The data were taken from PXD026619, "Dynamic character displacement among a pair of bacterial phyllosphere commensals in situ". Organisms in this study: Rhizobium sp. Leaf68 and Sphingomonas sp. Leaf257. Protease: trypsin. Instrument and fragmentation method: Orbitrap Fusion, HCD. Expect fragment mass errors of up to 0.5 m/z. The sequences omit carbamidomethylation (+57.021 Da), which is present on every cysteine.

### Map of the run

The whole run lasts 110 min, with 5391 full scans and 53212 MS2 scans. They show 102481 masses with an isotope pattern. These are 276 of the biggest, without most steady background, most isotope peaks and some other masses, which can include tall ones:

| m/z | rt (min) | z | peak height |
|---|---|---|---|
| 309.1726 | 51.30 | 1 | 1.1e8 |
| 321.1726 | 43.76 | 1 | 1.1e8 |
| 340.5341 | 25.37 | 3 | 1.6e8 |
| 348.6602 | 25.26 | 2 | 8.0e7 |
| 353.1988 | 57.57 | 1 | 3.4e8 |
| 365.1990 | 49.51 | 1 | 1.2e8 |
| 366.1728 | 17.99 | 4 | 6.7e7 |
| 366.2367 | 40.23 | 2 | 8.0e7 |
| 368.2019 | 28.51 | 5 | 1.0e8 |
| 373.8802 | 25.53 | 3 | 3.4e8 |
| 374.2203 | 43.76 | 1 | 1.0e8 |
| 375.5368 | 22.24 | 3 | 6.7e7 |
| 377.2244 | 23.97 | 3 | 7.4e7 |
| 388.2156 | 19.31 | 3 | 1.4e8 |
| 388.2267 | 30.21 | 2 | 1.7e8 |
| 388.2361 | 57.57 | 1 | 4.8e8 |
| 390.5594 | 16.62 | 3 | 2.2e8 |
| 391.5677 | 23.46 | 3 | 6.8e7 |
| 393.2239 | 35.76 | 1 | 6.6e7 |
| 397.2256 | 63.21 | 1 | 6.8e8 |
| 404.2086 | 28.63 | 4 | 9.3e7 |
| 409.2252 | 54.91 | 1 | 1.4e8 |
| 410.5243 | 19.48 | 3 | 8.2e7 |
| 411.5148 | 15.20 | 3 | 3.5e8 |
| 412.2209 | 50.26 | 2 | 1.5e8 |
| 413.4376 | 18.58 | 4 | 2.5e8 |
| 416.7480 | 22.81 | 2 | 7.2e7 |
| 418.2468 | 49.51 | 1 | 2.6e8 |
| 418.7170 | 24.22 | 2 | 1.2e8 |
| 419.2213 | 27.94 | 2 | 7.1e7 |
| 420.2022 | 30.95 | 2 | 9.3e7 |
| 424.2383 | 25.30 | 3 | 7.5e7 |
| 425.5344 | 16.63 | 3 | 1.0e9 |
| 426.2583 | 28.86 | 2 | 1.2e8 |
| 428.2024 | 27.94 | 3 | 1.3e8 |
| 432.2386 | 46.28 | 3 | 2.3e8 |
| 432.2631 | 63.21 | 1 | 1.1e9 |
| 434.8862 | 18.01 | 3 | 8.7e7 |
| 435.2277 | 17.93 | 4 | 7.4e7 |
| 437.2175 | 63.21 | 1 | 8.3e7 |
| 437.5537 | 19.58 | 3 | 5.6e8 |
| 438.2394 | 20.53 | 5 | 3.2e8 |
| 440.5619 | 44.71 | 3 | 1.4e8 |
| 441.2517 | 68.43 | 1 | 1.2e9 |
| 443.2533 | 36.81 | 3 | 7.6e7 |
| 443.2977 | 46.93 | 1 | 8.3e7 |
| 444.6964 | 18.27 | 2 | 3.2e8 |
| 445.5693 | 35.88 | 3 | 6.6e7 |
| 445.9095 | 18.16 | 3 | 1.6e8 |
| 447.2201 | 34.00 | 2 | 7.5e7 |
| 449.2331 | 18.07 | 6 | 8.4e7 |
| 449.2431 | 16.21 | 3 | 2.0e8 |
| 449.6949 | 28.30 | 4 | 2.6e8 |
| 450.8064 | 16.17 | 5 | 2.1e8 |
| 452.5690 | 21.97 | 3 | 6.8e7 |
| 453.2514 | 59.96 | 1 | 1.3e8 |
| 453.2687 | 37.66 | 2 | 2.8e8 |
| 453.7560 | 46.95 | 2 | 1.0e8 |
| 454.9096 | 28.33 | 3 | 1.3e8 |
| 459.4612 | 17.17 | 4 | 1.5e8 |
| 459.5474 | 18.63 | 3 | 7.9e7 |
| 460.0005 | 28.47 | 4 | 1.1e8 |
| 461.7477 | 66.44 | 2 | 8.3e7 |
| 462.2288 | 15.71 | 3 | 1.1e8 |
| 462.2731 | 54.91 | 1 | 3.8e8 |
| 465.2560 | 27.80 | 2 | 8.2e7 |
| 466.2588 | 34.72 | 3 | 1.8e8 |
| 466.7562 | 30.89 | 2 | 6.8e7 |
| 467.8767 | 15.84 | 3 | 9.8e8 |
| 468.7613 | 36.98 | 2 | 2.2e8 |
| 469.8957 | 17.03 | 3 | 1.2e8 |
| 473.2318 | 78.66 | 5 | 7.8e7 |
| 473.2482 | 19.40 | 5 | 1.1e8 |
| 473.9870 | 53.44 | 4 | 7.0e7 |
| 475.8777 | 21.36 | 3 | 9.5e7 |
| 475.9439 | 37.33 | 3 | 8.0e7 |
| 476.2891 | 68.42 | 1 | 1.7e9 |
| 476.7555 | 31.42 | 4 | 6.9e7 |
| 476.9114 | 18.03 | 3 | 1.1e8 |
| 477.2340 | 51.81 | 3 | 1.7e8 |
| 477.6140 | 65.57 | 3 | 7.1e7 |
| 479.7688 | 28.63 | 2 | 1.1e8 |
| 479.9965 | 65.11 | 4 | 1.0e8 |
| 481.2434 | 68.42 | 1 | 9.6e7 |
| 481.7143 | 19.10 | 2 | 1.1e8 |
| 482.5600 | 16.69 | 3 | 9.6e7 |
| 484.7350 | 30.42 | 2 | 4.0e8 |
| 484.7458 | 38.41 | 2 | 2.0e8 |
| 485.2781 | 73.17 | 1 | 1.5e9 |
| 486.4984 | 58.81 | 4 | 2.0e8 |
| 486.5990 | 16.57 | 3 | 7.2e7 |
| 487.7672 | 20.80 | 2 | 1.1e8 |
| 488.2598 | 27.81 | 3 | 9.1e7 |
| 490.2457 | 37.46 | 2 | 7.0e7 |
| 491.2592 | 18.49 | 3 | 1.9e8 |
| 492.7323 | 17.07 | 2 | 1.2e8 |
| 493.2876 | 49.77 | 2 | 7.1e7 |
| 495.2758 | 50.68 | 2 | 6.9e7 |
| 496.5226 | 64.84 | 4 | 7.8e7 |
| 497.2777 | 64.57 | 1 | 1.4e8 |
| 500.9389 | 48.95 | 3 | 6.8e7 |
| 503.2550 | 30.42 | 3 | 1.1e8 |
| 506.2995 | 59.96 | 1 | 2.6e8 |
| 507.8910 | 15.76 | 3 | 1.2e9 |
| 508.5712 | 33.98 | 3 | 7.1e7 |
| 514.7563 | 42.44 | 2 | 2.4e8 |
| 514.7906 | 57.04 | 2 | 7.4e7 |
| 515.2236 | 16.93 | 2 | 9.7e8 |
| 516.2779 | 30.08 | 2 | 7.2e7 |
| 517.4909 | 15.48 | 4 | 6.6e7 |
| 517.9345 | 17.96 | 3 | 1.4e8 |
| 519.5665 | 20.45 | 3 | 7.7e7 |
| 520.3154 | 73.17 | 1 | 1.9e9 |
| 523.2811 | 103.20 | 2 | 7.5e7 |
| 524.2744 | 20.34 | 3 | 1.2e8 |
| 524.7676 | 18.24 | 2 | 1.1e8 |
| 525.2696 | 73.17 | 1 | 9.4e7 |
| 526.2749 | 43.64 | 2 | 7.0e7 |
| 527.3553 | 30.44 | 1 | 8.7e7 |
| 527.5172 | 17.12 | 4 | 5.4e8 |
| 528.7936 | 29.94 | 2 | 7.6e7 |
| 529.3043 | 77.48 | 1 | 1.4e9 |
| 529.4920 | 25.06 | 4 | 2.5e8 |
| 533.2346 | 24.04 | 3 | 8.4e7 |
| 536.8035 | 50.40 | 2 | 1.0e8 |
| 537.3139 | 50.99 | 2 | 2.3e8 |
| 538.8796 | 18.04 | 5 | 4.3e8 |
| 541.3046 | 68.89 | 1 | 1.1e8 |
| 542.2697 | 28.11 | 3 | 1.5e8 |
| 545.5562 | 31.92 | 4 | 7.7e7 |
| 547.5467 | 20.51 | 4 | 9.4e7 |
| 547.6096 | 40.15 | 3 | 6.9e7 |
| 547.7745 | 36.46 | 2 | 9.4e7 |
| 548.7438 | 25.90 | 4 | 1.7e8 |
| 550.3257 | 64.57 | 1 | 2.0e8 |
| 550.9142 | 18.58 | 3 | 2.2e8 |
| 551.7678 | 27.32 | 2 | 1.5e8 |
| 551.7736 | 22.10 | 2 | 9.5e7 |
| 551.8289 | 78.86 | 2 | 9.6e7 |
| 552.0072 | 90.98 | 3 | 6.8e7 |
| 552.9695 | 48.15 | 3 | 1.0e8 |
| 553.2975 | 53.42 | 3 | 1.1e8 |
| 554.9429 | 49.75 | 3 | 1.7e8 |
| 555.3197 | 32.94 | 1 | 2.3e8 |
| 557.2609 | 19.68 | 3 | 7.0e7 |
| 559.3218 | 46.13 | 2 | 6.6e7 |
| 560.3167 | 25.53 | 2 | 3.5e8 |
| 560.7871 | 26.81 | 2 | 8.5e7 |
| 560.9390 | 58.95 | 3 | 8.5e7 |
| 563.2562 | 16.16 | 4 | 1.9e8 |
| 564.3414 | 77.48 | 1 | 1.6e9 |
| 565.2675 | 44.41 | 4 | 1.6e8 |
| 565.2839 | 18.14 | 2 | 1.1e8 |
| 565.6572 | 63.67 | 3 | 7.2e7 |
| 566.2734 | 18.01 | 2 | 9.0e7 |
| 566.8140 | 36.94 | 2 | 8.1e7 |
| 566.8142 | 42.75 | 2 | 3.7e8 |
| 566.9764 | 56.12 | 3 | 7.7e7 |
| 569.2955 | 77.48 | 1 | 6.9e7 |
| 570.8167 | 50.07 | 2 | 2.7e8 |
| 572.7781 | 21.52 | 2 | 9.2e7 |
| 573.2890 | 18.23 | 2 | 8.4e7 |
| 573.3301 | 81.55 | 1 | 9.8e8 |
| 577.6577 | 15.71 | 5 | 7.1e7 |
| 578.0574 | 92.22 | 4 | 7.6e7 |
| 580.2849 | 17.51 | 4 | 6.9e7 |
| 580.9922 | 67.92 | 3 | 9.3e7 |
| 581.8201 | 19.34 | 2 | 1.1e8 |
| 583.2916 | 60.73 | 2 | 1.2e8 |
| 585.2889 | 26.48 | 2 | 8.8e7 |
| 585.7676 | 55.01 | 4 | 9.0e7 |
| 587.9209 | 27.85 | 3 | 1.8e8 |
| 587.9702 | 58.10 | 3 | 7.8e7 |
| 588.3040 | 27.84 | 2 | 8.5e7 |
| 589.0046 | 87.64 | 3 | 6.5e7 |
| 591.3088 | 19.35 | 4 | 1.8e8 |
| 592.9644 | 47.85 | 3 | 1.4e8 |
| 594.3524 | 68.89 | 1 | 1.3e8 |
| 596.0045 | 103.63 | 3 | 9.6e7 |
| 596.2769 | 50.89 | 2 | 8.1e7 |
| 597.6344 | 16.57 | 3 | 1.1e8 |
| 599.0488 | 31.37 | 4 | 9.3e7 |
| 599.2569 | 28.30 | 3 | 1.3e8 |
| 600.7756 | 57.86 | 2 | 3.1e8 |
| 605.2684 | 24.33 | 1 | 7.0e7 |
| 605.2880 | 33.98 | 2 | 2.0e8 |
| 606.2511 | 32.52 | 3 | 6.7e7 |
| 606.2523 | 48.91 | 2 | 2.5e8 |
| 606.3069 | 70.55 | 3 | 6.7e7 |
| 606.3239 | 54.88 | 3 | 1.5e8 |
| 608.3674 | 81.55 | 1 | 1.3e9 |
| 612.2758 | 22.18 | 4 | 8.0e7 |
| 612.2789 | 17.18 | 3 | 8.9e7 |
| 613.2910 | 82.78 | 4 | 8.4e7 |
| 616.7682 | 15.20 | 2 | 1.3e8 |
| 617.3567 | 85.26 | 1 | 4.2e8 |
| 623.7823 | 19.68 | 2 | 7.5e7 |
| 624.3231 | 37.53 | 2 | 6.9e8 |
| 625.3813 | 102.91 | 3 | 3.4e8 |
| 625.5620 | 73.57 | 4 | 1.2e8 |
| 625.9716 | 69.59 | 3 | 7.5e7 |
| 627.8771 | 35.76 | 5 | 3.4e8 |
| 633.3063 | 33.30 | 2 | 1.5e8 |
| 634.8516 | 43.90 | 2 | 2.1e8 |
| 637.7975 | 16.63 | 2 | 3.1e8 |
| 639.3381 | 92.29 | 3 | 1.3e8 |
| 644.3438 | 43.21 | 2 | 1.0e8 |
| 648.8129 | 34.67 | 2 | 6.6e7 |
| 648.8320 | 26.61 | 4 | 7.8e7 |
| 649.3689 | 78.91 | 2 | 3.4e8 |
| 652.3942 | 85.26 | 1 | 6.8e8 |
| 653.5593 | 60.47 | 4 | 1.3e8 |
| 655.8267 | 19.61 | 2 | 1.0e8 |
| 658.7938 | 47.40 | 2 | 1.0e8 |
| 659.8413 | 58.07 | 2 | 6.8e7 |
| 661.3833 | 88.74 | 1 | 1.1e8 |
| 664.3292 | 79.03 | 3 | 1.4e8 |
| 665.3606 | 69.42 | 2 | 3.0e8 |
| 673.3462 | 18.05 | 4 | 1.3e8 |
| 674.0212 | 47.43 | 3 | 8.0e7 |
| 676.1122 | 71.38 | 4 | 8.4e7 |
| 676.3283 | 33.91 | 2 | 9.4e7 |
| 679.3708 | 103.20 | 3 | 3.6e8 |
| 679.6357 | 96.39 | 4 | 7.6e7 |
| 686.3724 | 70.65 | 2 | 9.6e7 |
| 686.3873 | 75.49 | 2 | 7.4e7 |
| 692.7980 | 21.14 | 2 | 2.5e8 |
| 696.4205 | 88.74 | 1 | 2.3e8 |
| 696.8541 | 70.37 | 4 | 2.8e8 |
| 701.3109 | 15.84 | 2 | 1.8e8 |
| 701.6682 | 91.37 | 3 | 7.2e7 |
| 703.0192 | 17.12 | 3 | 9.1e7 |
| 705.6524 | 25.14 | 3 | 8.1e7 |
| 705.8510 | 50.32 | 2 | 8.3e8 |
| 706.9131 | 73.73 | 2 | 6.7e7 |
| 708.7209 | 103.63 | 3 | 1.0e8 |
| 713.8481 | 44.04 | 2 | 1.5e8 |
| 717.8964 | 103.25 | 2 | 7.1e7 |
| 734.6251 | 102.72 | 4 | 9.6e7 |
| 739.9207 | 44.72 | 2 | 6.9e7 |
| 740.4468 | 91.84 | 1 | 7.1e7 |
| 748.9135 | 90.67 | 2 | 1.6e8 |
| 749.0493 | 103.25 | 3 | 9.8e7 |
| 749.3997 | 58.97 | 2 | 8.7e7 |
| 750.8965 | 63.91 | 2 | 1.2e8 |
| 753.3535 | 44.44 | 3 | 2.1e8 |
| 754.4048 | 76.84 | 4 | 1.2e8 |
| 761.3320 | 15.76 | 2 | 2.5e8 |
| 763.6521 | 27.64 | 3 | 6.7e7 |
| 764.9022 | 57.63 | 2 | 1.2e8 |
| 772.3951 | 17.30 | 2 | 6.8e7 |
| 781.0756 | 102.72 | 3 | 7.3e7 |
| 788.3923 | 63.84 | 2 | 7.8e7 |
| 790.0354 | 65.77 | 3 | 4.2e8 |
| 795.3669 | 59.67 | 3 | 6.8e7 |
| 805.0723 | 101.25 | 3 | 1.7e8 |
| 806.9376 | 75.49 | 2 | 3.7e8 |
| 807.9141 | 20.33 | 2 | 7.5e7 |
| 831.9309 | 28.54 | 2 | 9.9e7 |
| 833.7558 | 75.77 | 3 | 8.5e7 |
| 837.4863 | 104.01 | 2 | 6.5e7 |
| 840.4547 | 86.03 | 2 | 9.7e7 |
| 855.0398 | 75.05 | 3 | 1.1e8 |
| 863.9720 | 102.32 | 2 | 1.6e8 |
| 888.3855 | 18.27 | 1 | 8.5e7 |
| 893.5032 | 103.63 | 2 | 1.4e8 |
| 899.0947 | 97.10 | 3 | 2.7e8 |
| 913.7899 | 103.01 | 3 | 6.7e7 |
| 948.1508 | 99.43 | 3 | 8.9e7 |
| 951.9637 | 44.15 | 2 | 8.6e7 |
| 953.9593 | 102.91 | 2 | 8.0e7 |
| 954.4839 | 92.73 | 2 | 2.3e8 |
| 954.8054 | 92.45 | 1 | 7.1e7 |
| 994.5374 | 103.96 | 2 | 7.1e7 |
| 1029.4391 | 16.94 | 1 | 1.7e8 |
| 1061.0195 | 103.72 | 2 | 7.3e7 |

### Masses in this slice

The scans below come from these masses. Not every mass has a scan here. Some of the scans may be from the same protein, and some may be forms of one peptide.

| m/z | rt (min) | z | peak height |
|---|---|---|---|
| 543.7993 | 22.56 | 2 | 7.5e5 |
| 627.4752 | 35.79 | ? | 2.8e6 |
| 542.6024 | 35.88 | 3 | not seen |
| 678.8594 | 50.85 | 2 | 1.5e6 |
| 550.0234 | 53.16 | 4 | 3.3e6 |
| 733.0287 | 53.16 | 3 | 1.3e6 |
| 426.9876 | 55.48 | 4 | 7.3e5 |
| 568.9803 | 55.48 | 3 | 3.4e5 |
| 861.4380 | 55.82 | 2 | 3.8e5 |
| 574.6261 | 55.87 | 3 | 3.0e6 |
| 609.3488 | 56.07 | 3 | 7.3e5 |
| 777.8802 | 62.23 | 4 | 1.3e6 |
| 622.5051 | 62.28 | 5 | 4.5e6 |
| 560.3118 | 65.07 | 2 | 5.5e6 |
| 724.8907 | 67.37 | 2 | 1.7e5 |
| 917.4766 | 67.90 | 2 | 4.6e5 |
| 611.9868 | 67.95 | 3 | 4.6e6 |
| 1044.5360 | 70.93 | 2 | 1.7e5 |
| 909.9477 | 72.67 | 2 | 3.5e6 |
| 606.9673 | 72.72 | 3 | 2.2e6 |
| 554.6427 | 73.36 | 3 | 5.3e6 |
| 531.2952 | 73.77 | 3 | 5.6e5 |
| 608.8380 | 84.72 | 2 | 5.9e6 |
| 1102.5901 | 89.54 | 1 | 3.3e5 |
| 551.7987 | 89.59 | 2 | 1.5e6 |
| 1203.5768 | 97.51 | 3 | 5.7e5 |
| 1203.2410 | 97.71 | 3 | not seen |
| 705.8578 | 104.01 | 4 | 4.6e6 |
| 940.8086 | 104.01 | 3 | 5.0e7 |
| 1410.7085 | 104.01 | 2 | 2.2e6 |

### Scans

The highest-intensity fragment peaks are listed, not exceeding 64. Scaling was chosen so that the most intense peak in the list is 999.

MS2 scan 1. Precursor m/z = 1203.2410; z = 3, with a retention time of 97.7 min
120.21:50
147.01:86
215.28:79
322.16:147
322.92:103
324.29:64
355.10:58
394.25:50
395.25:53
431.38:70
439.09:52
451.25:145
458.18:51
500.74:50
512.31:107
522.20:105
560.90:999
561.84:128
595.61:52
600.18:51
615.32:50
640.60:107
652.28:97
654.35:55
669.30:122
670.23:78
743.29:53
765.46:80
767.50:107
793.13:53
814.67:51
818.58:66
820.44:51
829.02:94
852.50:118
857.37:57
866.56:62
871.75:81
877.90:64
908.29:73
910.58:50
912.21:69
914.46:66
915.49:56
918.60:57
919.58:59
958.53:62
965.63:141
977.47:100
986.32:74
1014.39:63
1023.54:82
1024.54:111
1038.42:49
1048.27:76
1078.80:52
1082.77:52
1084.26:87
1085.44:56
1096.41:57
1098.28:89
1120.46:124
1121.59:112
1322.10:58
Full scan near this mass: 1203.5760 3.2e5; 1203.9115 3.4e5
First choice: ILSPDKIVVLPDM(+15.99)AAGCSLEDSCPPEQFAEFR, probability 90%
Source protein: Quinolinate synthase (nadA, A0A147HTA8, Sphingomonas sanguinis)
Assigned peaks:
560.90  y9(2+)
322.16  y2
451.25  y3
965.63  b9
1120.46  y9
669.30  y5
1121.59  y9 13C
512.31  y8(2+)
767.50  b7
522.20  y4
977.47  y16-18(2+)
652.28  y5-17
1023.54  y8
986.32  y16(2+)
866.56  b8
1322.10  y23(2+)
654.35  b6
1078.80  b10
120.21  F immonium

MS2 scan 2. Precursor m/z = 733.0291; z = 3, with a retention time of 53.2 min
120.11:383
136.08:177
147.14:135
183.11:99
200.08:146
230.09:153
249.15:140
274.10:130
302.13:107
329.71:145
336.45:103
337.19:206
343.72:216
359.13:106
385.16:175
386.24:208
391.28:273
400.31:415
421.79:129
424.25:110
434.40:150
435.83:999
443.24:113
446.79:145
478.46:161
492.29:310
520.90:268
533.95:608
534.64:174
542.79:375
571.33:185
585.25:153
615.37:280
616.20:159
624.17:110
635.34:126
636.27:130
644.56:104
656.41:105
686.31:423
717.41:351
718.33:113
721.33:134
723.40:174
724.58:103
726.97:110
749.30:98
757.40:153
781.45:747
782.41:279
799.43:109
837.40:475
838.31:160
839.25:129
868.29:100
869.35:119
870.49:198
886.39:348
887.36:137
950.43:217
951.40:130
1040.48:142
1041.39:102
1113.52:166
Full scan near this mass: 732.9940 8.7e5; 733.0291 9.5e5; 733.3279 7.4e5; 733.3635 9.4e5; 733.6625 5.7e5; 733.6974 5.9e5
First choice: AQHPDHIALTYINCSTEVK, probability 98%
Source protein: Quinolinate synthase (nadA, A0A147HTA8, Sphingomonas sanguinis)
Assigned peaks:
435.83  b8(2+)
781.45  b7-18
533.95  b10-18(2+)
837.40  y7
686.31  b6
400.31  b7(2+)
542.79  b10(2+)
492.29  b9(2+)
950.43  y8
343.72  b6(2+)
337.19  b3
870.49  b8
136.08  Y immonium
723.40  y6
1113.52  y9
838.31  y7 13C
200.08  b2
147.14  y1
951.40  y8 13C
799.43  b7
724.58  y6 13C
183.11  b2-17

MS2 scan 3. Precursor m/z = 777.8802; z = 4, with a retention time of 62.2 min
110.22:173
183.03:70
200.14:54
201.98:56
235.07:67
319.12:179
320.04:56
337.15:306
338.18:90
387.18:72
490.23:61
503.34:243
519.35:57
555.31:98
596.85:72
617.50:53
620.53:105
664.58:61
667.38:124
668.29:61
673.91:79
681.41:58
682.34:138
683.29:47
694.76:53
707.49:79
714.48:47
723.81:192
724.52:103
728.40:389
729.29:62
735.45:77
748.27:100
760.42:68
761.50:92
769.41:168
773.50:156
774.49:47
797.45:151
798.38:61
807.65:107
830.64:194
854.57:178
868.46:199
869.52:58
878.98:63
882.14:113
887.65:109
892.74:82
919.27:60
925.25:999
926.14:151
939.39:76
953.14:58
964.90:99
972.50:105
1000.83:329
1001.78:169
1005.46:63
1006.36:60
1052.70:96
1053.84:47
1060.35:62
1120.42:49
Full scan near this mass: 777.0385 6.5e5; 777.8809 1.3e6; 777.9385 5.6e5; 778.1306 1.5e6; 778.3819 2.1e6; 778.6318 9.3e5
First choice: AQHPDAPIAAHPECPAVILDHADYVGSTR, probability 99%
Source protein: Quinolinate synthase (nadA, A0A147HTA8, Sphingomonas sanguinis)
Assigned peaks:
925.25  y26(3+)
1000.83  y18(2+)
337.15  b3
503.34  y9(2+)
868.46  y8
830.64  y23(3+) or b8
319.12  b3-18
110.22  H immonium
773.50  precursor-18(4+)
797.45  y7
682.34  y6
667.38  y18(3+)
882.14  b17(2+)
887.65  y16(2+)
807.65  y15(2+)
972.50  b10
748.27  b14(2+)
555.31  b11(2+) or b16(3+)
1052.70  b20(2+)
892.74  y25(3+)
673.91  y12(2+)
183.03  b2-17
1005.46  y9
798.38  y7 13C
869.52  y8 13C
519.35  y5
200.14  b2
617.50  y11(2+)
1120.42  y10
683.29  y6 13C

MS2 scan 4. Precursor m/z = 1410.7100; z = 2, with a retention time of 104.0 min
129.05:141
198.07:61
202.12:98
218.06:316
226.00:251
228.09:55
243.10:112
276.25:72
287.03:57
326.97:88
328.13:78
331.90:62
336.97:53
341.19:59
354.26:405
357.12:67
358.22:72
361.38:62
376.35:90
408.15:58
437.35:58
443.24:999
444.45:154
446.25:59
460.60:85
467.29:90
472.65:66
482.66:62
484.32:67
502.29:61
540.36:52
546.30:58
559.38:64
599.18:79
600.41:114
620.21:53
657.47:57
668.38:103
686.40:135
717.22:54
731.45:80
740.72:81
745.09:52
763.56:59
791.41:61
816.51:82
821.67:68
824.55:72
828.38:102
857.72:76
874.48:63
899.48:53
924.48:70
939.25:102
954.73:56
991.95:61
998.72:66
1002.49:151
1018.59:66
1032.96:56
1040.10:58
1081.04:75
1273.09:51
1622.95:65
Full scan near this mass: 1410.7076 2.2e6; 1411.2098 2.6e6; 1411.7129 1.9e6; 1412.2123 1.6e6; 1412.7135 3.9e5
First choice: FQLGEGIEKEASDFAAEVAAASGVPQKA, probability 99%
Source protein: Elongation factor Ts (tsf, A0ABU5LW71, Sphingomonas sanguinis)
Assigned peaks:
443.24  y4
218.06  y2
1002.49  b9
686.40  y7
668.38  y7-18
828.38  y9
599.18  y6
998.72  y11
874.48  b8
446.25  b4
899.48  y10
1273.09  y26(2+)

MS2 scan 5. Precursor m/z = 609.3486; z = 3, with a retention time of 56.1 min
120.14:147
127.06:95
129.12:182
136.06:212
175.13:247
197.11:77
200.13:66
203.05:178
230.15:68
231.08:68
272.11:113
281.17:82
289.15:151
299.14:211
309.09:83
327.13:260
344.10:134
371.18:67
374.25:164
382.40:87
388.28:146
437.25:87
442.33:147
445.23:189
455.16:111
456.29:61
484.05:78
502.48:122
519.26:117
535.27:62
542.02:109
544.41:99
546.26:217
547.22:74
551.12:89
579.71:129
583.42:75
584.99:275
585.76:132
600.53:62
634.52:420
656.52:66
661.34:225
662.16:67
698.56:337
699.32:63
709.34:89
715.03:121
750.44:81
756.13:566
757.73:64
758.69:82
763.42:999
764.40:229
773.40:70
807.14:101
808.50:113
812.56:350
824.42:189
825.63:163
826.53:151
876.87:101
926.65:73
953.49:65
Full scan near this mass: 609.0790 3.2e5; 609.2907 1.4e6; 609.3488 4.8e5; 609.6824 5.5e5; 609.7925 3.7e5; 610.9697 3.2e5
First choice: AMIDKVVADRAPVAITR, probability 99%
Source protein: Antitoxin (NS319_10560, A0A147HWY4, Sphingomonas sanguinis)
Assigned peaks:
756.13  y14(2+)
634.52  y12(2+) or b12(2+)
812.56  y15(2+)
698.56  y13(2+)
584.99  y11(2+)
175.13  y1
203.05  b2
442.33  y8(2+) or y4-18
709.34  y7-18
371.18  y3-18
656.52  y6
535.27  y10(2+)

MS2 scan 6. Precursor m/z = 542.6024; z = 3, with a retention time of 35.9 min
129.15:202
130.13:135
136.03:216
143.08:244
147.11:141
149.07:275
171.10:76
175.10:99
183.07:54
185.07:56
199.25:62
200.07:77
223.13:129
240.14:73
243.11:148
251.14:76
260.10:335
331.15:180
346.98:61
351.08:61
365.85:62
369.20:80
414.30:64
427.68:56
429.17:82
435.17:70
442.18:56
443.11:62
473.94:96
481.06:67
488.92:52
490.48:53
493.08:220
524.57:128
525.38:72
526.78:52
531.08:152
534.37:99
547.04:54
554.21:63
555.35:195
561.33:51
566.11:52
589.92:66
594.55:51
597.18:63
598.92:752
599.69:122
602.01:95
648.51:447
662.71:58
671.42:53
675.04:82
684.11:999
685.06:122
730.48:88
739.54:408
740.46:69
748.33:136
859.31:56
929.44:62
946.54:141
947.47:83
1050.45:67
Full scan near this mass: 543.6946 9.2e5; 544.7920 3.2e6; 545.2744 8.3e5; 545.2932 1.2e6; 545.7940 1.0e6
First choice: MQAVSYSEARENLK, probability 99%
Source protein: Antitoxin (NS319_10560, A0A147HWY4, Sphingomonas sanguinis)
Assigned peaks:
684.11  y12(2+) or b12(2+)
598.92  y10(2+)
648.51  y11(2+)
260.10  b2 or y2
136.03  Y immonium
129.15  y1-18
555.35  y9(2+)
331.15  b3
243.11  b2-17 or y2-17
147.11  y1
946.54  y8
748.33  y13(2+)
473.94  y8(2+)
730.48  y6
947.47  y8 13C
675.04  b12-18(2+) or y12-18(2+)
365.85  y6(2+)
929.44  y8-17
859.31  y7

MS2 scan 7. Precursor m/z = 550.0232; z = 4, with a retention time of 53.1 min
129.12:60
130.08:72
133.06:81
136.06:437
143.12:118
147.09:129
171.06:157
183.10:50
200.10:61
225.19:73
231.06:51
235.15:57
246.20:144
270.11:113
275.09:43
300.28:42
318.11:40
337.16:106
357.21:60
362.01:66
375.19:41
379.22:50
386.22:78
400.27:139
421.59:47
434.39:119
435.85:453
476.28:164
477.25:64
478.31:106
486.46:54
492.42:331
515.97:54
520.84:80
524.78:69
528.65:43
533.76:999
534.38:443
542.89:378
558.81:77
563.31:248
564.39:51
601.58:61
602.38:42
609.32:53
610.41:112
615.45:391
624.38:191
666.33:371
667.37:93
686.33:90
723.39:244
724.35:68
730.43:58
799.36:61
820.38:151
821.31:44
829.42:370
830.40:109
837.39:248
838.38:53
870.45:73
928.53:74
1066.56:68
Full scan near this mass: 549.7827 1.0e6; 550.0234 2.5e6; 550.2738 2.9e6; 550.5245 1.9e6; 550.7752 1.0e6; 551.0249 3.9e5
The same neutral mass as scan 2, at another charge and at about the same time. Shared peaks include that scan's b7(2+), b8, b8(2+), b9(2+), b10(2+), y1, y6 and y7.
First choice: AQHPDHIALTYINCSTEVK, probability 99%
Source protein: Quinolinate synthase (nadA, A0A147HTA8, Sphingomonas sanguinis)
Assigned peaks:
533.76  b10-18(2+)
435.85  b8(2+)
136.06  Y immonium
615.45  b11-18(2+)
542.89  b10(2+)
492.42  b9(2+)
563.31  y5
837.39  y7
723.39  y6
624.38  b11(2+)
476.28  y4
820.38  y7-17
246.20  y2
400.27  b7(2+)
147.09  y1
337.16  b3
686.33  b6
870.45  b8
130.08  y1-17
724.35  y6 13C
1066.56  b10-18
477.25  y4 13C
799.36  b7
200.10  b2
129.12  y1-18
357.21  y3-18
838.38  y7 13C
564.39  y5 13C
183.10  b2-17
821.31  y7-17 13C
275.09  b5(2+)
375.19  y3

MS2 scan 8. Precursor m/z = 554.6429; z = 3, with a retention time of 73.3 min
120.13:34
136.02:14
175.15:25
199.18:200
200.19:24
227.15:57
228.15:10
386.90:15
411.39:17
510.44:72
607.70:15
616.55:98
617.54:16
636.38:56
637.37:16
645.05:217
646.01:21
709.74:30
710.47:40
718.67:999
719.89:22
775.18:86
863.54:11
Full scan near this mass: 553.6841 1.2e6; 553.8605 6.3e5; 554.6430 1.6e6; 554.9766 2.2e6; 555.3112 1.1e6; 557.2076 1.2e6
First choice: IIFGPDRNLGGYLAR, probability 99%
Source protein: Quinolinate synthase (nadA, A0A147HTA8, Sphingomonas sanguinis)
Assigned peaks:
718.67  y13(2+)
645.05  y12(2+)
199.18  a2
616.55  y11(2+)
775.18  y14(2+)
227.15  b2
636.38  y6
120.13  F immonium
175.15  y1
637.37  y6 13C
863.54  y8

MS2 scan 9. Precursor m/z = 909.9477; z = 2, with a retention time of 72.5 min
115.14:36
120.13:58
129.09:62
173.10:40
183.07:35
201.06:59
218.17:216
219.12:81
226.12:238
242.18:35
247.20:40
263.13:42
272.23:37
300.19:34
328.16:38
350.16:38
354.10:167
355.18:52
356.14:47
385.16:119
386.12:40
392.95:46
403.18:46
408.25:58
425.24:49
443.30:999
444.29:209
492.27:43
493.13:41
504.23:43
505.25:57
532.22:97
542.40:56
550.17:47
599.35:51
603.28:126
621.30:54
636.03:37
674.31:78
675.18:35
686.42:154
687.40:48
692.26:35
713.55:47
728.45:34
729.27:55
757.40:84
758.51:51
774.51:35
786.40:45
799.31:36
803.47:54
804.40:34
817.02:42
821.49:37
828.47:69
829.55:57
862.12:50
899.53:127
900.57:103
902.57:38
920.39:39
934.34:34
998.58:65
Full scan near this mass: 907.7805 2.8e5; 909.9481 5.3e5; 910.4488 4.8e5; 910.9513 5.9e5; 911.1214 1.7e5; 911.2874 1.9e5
Against scan 4, this peptide measures about 1001.52 Da lighter. Shared peaks include scan 4's y2, y4, y6, y7, y9, y10 and y11.
First choice: EASDFAAEVAAASGVPQKA, probability 99%
Source protein: Elongation factor Ts (tsf, A0ABU5LW71, Sphingomonas sanguinis)
Assigned peaks:
443.30  y4
218.17  y2
444.29  y4 13C
686.42  y7
899.53  y10
603.28  b6-18
385.16  b4-18
532.22  b5-18
757.40  y8
674.31  b7-18
828.47  y9
998.58  y11
201.06  b2
120.13  F immonium
542.40  y5
621.30  b6
758.51  y8 13C
599.35  y6
425.24  y4-18
687.40  y7 13C
550.17  b5
403.18  b4
173.10  a2
386.12  b4-18 13C
920.39  b9
821.49  b8
183.07  b2-18
692.26  b7
675.18  b7-18 13C

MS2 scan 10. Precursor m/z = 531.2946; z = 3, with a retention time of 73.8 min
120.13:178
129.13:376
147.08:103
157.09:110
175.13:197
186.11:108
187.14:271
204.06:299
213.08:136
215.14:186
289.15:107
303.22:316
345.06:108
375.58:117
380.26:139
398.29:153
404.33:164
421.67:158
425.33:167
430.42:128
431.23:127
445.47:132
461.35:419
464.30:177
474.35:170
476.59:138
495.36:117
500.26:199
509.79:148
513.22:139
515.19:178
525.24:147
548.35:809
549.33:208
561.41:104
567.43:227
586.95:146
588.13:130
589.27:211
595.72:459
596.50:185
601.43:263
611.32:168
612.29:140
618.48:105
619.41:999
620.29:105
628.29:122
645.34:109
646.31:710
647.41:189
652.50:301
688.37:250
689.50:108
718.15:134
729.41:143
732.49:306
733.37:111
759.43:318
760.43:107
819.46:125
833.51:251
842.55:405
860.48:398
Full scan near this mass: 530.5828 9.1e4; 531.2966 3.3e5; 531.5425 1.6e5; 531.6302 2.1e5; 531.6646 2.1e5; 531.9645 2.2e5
First choice: KSLDAMLTLASGTVGK, probability 99%
Source protein: Quinolinate synthase (nadA, A0A147HTA8, Sphingomonas sanguinis)
Assigned peaks:
619.41  y7
548.35  y6
646.31  b6
461.35  y5
860.48  b8
129.13  y1-18
759.43  b7
303.22  y3
732.49  y8 or y15(2+)
204.06  y2
187.14  y2-17
833.51  y9
549.33  y6 13C
647.41  b6 13C
404.33  y4
380.26  b7(2+)
628.29  b6-18
645.34  b13(2+)
186.11  y2-18
760.43  b7 13C
620.29  y7 13C
147.08  y1

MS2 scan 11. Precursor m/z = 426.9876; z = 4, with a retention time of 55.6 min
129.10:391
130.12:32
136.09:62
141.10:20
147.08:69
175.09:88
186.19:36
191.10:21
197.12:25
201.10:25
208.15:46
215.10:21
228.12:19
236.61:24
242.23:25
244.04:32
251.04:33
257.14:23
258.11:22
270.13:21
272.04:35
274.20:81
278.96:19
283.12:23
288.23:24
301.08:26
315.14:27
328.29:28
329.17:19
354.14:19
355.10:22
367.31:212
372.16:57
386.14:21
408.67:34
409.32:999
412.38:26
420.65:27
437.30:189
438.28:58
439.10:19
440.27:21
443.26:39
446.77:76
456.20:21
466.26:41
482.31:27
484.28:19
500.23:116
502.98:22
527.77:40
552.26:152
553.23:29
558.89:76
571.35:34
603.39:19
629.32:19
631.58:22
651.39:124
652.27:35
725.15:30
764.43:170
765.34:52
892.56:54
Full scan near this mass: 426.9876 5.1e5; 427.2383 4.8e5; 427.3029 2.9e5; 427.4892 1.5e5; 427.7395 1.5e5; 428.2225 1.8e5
First choice: AGKDAGAEIKLVDYVR, probability 99%
Source protein: Elongation factor Ts (tsf, A0ABU5LW71, Sphingomonas sanguinis)
Assigned peaks:
129.10  b2
437.30  y3
764.43  y6
552.26  y4
651.39  y5
500.23  b6
175.09  y1
274.20  y2
136.09  Y immonium
438.28  y3 13C
372.16  b4
892.56  y7
765.34  y6 13C
527.77  b11(2+)
443.26  b5
652.27  y5 13C
571.35  b7

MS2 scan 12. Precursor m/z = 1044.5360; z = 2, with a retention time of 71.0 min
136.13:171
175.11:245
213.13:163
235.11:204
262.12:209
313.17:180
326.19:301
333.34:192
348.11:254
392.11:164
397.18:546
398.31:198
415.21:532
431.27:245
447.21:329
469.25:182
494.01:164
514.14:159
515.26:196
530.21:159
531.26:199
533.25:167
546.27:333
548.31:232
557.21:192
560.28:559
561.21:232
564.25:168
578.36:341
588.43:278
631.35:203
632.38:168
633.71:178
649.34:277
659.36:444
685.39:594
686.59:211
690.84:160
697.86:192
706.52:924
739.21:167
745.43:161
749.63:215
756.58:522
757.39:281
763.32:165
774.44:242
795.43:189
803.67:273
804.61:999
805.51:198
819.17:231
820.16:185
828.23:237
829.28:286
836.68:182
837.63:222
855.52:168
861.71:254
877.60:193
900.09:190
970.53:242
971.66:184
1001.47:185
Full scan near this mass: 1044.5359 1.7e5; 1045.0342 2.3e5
First choice: not identified

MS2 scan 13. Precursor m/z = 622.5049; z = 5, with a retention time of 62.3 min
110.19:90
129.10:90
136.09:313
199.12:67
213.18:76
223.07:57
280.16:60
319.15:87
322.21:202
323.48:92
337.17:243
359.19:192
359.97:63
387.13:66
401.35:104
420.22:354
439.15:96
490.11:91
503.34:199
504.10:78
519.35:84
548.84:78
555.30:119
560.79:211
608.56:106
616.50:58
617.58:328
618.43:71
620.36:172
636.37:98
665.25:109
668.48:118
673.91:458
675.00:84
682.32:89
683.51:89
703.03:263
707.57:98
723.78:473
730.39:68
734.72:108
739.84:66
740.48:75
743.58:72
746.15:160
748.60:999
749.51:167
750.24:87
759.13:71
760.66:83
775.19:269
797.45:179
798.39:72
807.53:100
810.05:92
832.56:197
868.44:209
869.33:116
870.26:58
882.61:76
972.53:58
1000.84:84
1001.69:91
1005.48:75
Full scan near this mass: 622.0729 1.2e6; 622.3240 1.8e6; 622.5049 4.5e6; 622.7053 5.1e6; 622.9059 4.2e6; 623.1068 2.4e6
The same neutral mass as scan 3, in a different charge state and at about the same time. Shared peaks include scan 3's y7, y8, y9, y9(2+), y11(2+), y12(2+), y15(2+) and y18(2+).
First choice: AQHPDAPIAAHPECPAVILDHADYVGSTR, probability 99%
Source protein: Quinolinate synthase (nadA, A0A147HTA8, Sphingomonas sanguinis)
Assigned peaks:
748.60  b14(2+)
723.78  y13(2+)
673.91  y12(2+)
420.22  y4
617.58  y11(2+)
136.09  Y immonium
337.17  b3
560.79  y10(2+)
868.44  y8
503.34  y9(2+)
832.56  b16(2+)
359.19  b7(2+)
797.45  y7
620.36  b6
555.30  b11(2+) or b16(3+)
668.48  b13(2+)
869.33  y8 13C
807.53  y15(2+)
810.05  b23(3+)
110.19  H immonium
682.32  y6
319.15  b3-18
1000.84  y18(2+)
519.35  y5
760.66  y21(3+)
1005.48  y9
798.39  y7 13C
759.13  y14(2+)
972.53  b10

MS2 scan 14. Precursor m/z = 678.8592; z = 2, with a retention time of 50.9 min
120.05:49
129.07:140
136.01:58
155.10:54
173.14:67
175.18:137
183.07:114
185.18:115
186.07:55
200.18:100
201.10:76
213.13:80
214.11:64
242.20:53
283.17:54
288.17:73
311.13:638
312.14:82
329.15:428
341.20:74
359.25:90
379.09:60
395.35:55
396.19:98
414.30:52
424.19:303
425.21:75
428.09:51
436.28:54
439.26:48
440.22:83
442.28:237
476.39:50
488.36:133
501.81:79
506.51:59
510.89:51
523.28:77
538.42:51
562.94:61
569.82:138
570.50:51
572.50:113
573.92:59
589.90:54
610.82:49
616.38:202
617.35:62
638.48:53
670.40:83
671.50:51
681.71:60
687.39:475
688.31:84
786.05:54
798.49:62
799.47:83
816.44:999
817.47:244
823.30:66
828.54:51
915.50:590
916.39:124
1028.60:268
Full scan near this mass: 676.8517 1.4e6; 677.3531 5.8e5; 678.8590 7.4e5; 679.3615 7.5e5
First choice: EAQLVEAQEALR, probability 99%
Source protein: histidine kinase (N4G62_03170, A0ABU5LM70, Sphingomonas sanguinis)
Assigned peaks:
816.44  y7
311.13  b3-18
915.50  y8
687.39  y6
329.15  b3
424.19  b4-18
1028.60  y9
817.47  y7 13C
442.28  b4
616.38  y5
569.82  y10-18(2+)
175.18  y1
488.36  y4
916.39  y8 13C
183.07  b2-18
359.25  y3
688.31  y6 13C
799.47  y7-17
523.28  b5-18
201.10  b2
341.20  y3-18
288.17  y2
173.14  a2
617.35  y5 13C
798.49  y7-18
414.30  a4

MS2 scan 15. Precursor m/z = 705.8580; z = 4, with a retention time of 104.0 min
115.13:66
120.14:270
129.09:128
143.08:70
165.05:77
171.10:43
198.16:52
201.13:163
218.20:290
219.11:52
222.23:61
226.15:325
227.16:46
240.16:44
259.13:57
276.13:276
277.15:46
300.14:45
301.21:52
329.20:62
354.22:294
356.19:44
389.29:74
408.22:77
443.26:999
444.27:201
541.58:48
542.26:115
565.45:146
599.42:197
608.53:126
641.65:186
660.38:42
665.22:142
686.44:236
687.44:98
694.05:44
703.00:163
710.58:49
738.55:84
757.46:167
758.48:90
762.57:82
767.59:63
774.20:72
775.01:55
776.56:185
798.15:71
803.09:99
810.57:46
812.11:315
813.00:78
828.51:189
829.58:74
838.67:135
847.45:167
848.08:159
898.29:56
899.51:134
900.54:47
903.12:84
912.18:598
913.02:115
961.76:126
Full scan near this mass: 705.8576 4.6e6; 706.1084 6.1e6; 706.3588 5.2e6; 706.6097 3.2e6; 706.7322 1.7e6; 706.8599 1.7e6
Same neutral mass as scan 4, at another charge and at about the same time. Recurring here: scan 4's y2, y4, y6, y7, y9 and y10.
First choice: FQLGEGIEKEASDFAAEVAAASGVPQKA, probability 99%
Source protein: Elongation factor Ts (tsf, A0ABU5LW71, Sphingomonas sanguinis)
Assigned peaks:
443.26  y4
912.18  b17(2+)
812.11  b15(2+)
218.20  y2
276.13  b2
120.14  F immonium
686.44  y7
444.27  y4 13C
599.42  y6
828.51  y9
776.56  b14(2+)
757.46  y8
847.45  b16(2+)
201.13  y2-17
703.00  b13(2+)
838.67  b16-18(2+)
899.51  y10
961.76  b18(2+)
542.26  y5
803.09  b15-18(2+)
687.44  y7 13C
758.48  y8 13C
903.12  b17-18(2+)
389.29  b3
829.58  y9 13C
329.20  y3-17
222.23  y4(2+)
259.13  b2-17
900.54  y10 13C

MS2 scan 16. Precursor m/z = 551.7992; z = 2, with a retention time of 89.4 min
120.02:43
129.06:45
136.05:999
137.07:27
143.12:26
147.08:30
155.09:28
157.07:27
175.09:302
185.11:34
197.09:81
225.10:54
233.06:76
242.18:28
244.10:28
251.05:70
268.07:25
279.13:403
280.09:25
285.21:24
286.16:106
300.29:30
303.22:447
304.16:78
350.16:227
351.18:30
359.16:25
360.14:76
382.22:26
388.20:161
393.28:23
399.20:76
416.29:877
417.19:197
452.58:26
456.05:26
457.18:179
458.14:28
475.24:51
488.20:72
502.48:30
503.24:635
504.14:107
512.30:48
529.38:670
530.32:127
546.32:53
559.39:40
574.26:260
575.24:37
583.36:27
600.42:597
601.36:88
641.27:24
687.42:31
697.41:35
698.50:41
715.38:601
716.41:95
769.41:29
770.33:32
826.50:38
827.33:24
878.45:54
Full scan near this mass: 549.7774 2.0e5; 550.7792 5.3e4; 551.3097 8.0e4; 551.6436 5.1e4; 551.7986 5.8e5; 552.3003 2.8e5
First choice: (-17.03)-QLYDALLQR, probability 99%
Source protein: Polysaccharide biosynthesis tyrosine autokinase (HKX05_05405, A0A7Y7QYM5, Sphingomonas sanguinis)
Assigned peaks:
136.05  Y immonium
416.29  y3
529.38  y4
503.24  b4
715.38  y6
600.42  y5
303.22  y2
175.09  y1
574.26  b5
417.19  y3 13C
388.20  b3
530.32  y4 13C
504.14  b4 13C
286.16  y2-17
716.41  y6 13C
601.36  y5 13C
197.09  a2
360.14  a3
225.10  b2
878.45  y7
546.32  a5
475.24  a4
512.30  y4-17
698.50  y6-17
575.24  b5 13C
697.41  y6-18
687.42  b6
583.36  y5-17
285.21  y2-18

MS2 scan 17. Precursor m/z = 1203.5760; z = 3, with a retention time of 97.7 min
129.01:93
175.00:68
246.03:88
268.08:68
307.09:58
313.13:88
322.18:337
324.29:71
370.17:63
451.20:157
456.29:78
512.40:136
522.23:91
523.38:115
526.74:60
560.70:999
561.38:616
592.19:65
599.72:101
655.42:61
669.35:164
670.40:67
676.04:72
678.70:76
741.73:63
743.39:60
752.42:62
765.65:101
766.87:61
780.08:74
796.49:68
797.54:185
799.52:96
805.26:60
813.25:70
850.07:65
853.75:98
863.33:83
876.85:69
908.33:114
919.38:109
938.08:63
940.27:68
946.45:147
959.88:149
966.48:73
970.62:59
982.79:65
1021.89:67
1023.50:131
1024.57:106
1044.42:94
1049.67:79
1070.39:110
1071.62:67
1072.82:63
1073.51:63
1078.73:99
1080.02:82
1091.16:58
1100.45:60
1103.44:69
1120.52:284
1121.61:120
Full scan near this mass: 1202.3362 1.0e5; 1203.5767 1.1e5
First choice: ILSPDKIVVLPDM(+15.99)AAGCSLEDSCPPEQFAEFR selected as M+1, probability 90%
Source protein: Quinolinate synthase (nadA, A0A147HTA8, Sphingomonas sanguinis)
Assigned peaks:
560.70  y9(2+)
322.18  y2
1120.52  y9
797.54  y6
669.35  y5
451.20  y3
512.40  y8(2+)
1023.50  y8
1121.61  y9 13C
908.33  y7-18
1024.57  y8 13C
1078.73  b10
522.23  y4
175.00  y1
670.40  y5 13C

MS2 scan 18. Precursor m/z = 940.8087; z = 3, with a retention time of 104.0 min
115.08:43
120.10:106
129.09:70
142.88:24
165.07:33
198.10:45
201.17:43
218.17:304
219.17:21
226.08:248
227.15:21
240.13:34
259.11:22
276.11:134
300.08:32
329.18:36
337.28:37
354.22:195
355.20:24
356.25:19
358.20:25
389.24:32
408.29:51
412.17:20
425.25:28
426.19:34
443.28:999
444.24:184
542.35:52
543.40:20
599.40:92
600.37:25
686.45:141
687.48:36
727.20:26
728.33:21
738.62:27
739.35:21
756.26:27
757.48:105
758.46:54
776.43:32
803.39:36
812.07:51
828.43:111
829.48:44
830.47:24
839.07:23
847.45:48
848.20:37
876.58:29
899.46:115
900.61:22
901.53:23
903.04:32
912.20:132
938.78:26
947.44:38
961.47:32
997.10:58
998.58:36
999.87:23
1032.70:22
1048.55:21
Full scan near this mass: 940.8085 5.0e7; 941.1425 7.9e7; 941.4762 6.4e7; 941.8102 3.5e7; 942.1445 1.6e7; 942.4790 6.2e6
The same neutral mass as scan 4, at another charge and at about the same time. Recurring here: that scan's y2, y4, y6, y7, y9, y10 and y11.
First choice: FQLGEGIEKEASDFAAEVAAASGVPQKA, probability 99%
Source protein: Elongation factor Ts (tsf, A0ABU5LW71, Sphingomonas sanguinis)
Assigned peaks:
443.28  y4
218.17  y2
444.24  y4 13C
686.45  y7
276.11  b2
912.20  b17(2+)
899.46  y10
828.43  y9
120.10  F immonium
757.48  y8
599.40  y6
997.10  b19(2+)
758.46  y8 13C
542.35  y5
847.45  b16(2+)
829.48  y9 13C
201.17  y2-17
998.58  y11
329.18  y3-17
687.48  y7 13C
961.47  b18(2+)
389.24  b3
776.43  b14(2+)
425.25  y4-18
600.37  y6 13C
1032.70  b20(2+)
259.11  b2-17
900.61  y10 13C
543.40  y5 13C

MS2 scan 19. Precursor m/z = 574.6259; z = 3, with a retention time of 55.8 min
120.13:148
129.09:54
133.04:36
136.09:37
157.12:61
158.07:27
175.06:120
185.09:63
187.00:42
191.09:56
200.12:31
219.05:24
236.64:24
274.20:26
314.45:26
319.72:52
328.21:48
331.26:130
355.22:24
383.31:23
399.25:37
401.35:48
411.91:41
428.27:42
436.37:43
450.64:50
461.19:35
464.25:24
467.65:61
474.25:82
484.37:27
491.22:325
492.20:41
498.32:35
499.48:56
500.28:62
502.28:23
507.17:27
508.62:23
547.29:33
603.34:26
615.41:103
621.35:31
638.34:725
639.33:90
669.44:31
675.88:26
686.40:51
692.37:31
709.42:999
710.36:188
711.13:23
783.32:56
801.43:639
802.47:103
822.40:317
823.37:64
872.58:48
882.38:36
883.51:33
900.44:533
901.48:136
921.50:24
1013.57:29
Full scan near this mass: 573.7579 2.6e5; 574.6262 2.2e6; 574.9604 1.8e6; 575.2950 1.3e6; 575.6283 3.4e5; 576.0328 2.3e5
First choice: KAQATDADVIAFCGVR, probability 99%
Source protein: Quinolinate synthase (nadA, A0A147HTA8, Sphingomonas sanguinis)
Assigned peaks:
709.42  y6
638.34  y5
801.43  b8
900.44  b9
491.22  y4
822.40  y7
710.36  y6 13C
120.13  F immonium
901.48  b9 13C
331.26  y3
175.06  y1
802.47  b8 13C
615.41  b6
639.33  y5 13C
474.25  y4-17
823.37  y7 13C
500.28  b5
686.40  b7
401.35  b8(2+)
328.21  b3
492.20  y4 13C
399.25  b4
200.12  b2
692.37  y6-17
1013.57  b10
274.20  y2
921.50  y8
355.22  y6(2+)

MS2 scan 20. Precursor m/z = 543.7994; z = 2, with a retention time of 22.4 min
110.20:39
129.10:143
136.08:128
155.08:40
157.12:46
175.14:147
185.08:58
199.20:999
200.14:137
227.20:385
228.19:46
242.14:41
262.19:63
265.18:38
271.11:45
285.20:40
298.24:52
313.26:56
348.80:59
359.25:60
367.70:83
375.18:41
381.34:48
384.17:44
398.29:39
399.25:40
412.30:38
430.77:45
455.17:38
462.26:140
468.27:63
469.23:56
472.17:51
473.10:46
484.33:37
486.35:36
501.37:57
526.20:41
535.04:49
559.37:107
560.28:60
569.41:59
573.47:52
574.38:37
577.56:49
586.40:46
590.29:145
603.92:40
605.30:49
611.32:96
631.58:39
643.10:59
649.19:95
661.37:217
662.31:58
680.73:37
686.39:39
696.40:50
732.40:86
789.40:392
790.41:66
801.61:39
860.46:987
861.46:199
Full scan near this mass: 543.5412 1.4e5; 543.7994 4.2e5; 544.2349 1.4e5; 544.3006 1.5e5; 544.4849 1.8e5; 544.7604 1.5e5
First choice: LIAGAAQSAER, probability 99%
Source protein: histidine kinase (N4G62_03170, A0ABU5LM70, Sphingomonas sanguinis)
Assigned peaks:
199.20  a2
860.46  y9
789.40  y8
227.20  b2
661.37  y6
861.46  y9 13C
175.14  y1
590.29  y5
462.26  y4
732.40  y7
790.41  y8 13C
662.31  y6 13C
298.24  b3
157.12  y1-18
430.77  y9(2+)
375.18  y3
398.29  a5

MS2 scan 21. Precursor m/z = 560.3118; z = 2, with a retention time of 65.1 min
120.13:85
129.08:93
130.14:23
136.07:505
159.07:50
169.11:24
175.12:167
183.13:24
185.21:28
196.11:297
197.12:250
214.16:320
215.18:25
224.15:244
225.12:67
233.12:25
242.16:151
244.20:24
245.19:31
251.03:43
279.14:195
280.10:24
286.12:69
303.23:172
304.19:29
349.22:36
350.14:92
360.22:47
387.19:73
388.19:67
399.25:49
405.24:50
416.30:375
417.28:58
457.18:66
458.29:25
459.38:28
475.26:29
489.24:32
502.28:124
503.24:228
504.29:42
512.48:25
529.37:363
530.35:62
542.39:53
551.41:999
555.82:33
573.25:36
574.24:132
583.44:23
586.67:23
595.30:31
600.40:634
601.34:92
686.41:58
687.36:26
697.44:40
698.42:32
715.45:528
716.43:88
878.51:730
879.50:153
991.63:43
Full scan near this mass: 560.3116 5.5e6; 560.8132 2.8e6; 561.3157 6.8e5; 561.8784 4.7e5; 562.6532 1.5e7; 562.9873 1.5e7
Relative to scan 16, this peptide measures about 17.03 Da heavier. The peaks in common include that scan's y1, y2, y3, y4, y5, y6 and y7. Shifted by that mass: that scan's b2 to 242.16, b3 to 405.24.
First choice: QLYDALLQR, probability 99%
Source protein: Polysaccharide biosynthesis tyrosine autokinase (HKX05_05405, A0A7Y7QYM5, Sphingomonas sanguinis)
Assigned peaks:
551.41  precursor-18(2+)
878.51  y7
600.40  y5
715.45  y6
136.07  Y immonium
416.30  y3
529.37  y4
214.16  a2
224.15  b2-18
503.24  b4-17
303.23  y2
175.12  y1
879.50  y7 13C
242.16  b2
574.24  b5-17
502.28  b4-18
601.34  y5 13C
716.43  y6 13C
387.19  b3-18
286.12  y2-17
530.35  y4 13C
686.41  b6-18
417.28  y3 13C
405.24  b3
399.25  y3-17
991.63  y8
504.29  b4-17 13C
697.44  y6-18
573.25  b5-18
583.44  y5-17

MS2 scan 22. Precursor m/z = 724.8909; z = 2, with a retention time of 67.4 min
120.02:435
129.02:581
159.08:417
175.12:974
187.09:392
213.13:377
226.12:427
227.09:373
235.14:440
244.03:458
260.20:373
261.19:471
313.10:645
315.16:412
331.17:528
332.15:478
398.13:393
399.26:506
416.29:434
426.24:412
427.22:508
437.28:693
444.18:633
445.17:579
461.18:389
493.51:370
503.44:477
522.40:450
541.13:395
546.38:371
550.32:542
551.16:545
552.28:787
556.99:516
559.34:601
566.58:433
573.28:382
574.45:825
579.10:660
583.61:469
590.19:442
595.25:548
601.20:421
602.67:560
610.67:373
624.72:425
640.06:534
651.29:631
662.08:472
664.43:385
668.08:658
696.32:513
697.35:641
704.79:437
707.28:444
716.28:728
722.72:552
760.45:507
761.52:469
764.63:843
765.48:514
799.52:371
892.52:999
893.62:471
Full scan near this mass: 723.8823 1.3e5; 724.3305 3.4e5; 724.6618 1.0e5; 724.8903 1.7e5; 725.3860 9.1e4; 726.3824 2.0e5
Against scan 11, this peptide measures about 256.15 Da lighter. The peaks in common include scan 11's y1, y3, y4, y5 and y7. Moved by the same mass: scan 11's b5 to 187.09 (b2 here), b6 to 244.03 (b3 here), b7 to 315.16 (b4 here).
First choice: DAGAEIKLVDYVR, probability 99%
Source protein: Elongation factor Ts (tsf, A0ABU5LW71, Sphingomonas sanguinis)
Assigned peaks:
892.52  y7
175.12  y1
552.28  y4
437.28  y3
444.18  b5
651.29  y5
503.44  y8(2+)
893.62  y7 13C
244.03  b3
226.12  b3-18
159.08  a2
315.16  b4
187.09  b2

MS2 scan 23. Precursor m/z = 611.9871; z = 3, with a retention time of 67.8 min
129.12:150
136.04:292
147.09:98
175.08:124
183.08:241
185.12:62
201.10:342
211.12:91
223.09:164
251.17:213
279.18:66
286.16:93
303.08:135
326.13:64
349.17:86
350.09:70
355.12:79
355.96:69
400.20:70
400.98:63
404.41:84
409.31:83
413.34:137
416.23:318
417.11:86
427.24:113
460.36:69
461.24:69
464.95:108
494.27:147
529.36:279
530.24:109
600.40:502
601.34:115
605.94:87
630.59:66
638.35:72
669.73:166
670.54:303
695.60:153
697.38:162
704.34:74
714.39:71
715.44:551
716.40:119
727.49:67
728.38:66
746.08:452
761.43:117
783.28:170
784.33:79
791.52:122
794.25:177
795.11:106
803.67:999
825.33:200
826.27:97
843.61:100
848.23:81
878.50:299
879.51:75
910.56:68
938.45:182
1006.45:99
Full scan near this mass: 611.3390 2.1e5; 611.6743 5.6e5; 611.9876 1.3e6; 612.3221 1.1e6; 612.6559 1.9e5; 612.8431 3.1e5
Compared with scan 21, the neutral mass is about 714.33 Da heavier. Shared peaks include that scan's y1, y2, y3, y4, y5, y6 and y7.
First choice: EVDTNRQLYDALLQR, probability 99%
Source protein: Polysaccharide biosynthesis tyrosine autokinase (HKX05_05405, A0A7Y7QYM5, Sphingomonas sanguinis)
Assigned peaks:
803.67  y13(2+)
715.44  y6
600.40  y5
746.08  y12(2+)
201.10  a2
416.23  y3
878.50  y7
136.04  Y immonium
529.36  y4
938.45  b8-18
697.38  b6-18 or y6-18
695.60  y11(2+)
413.34  b7-18(2+)
303.08  y2
175.08  y1
716.40  y6 13C
601.34  y5 13C
427.24  b4-18
530.24  y4 13C
286.16  y2-17
211.12  b2-18
417.11  y3 13C
879.51  y7 13C
638.35  y10(2+)
326.13  b3-18

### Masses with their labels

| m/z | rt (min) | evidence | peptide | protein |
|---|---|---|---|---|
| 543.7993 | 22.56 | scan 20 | LIAGAAQSAER | histidine kinase (A0ABU5LM70) |
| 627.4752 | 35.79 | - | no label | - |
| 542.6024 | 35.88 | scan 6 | MQAVSYSEARENLK | Antitoxin (A0A147HWY4) |
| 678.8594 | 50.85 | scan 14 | EAQLVEAQEALR | histidine kinase (A0ABU5LM70) |
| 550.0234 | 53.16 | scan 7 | AQHPDHIALTYINCSTEVK | nadA |
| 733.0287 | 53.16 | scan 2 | AQHPDHIALTYINCSTEVK | nadA |
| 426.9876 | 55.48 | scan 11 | AGKDAGAEIKLVDYVR | tsf |
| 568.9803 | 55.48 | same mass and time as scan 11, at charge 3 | AGKDAGAEIKLVDYVR | tsf |
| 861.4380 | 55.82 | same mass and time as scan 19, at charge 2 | KAQATDADVIAFCGVR | nadA |
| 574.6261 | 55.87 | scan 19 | KAQATDADVIAFCGVR | nadA |
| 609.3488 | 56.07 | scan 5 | AMIDKVVADRAPVAITR | Antitoxin (A0A147HWY4) |
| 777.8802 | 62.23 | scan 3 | AQHPDAPIAAHPECPAVILDHADYVGSTR | nadA |
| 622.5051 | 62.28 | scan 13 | AQHPDAPIAAHPECPAVILDHADYVGSTR | nadA |
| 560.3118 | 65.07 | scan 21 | QLYDALLQR | Polysaccharide biosynthesis tyrosine autokinase (A0A7Y7QYM5) |
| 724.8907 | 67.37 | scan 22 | DAGAEIKLVDYVR | tsf |
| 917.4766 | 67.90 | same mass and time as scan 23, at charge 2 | EVDTNRQLYDALLQR | Polysaccharide biosynthesis tyrosine autokinase (A0A7Y7QYM5) |
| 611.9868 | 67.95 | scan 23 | EVDTNRQLYDALLQR | Polysaccharide biosynthesis tyrosine autokinase (A0A7Y7QYM5) |
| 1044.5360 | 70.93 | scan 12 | no label | - |
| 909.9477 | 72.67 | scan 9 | EASDFAAEVAAASGVPQKA | tsf |
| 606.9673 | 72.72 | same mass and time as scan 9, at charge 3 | EASDFAAEVAAASGVPQKA | tsf |
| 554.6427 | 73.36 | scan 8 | IIFGPDRNLGGYLAR | nadA |
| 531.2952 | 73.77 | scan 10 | KSLDAMLTLASGTVGK | nadA |
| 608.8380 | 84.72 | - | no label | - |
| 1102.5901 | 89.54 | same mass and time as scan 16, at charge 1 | (-17.03)-QLYDALLQR | Polysaccharide biosynthesis tyrosine autokinase (A0A7Y7QYM5) |
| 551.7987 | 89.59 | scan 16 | (-17.03)-QLYDALLQR | Polysaccharide biosynthesis tyrosine autokinase (A0A7Y7QYM5) |
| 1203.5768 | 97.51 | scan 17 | ILSPDKIVVLPDM(+15.99)AAGCSLEDSCPPEQFAEFR selected as M+1 | nadA |
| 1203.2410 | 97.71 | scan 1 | ILSPDKIVVLPDM(+15.99)AAGCSLEDSCPPEQFAEFR | nadA |
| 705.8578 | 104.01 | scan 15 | FQLGEGIEKEASDFAAEVAAASGVPQKA | tsf |
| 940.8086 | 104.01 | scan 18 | FQLGEGIEKEASDFAAEVAAASGVPQKA | tsf |
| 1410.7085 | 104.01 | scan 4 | FQLGEGIEKEASDFAAEVAAASGVPQKA | tsf |

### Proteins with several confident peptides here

- Scans 1, 2, 3, 7, 8, 10, 13, 17 and 19: 6 peptides of Quinolinate synthase (nadA, A0A147HTA8, Sphingomonas sanguinis). These scans cover residues 53-68, 76-126, 151-165, 194-222 and 306-321 of its 328 residues.
- Scans 4, 9, 11, 15, 18 and 22: 4 peptides of Elongation factor Ts (tsf, A0ABU5LW71, Sphingomonas sanguinis). These scans cover residues 268-311 of its 311 residues.
- Scans 5 and 6: 2 peptides of Antitoxin (NS319_10560, A0A147HWY4, Sphingomonas sanguinis). These scans cover residues 1-31 of its 84 residues.
- Scans 14 and 20: 2 peptides of histidine kinase (N4G62_03170, A0ABU5LM70, Sphingomonas sanguinis). These scans cover residues 433-444 and 490-500 of its 812 residues.
- Scans 16, 21 and 23: 2 peptides of Polysaccharide biosynthesis tyrosine autokinase (HKX05_05405, A0A7Y7QYM5, Sphingomonas sanguinis). These scans cover residues 406-420 of its 739 residues.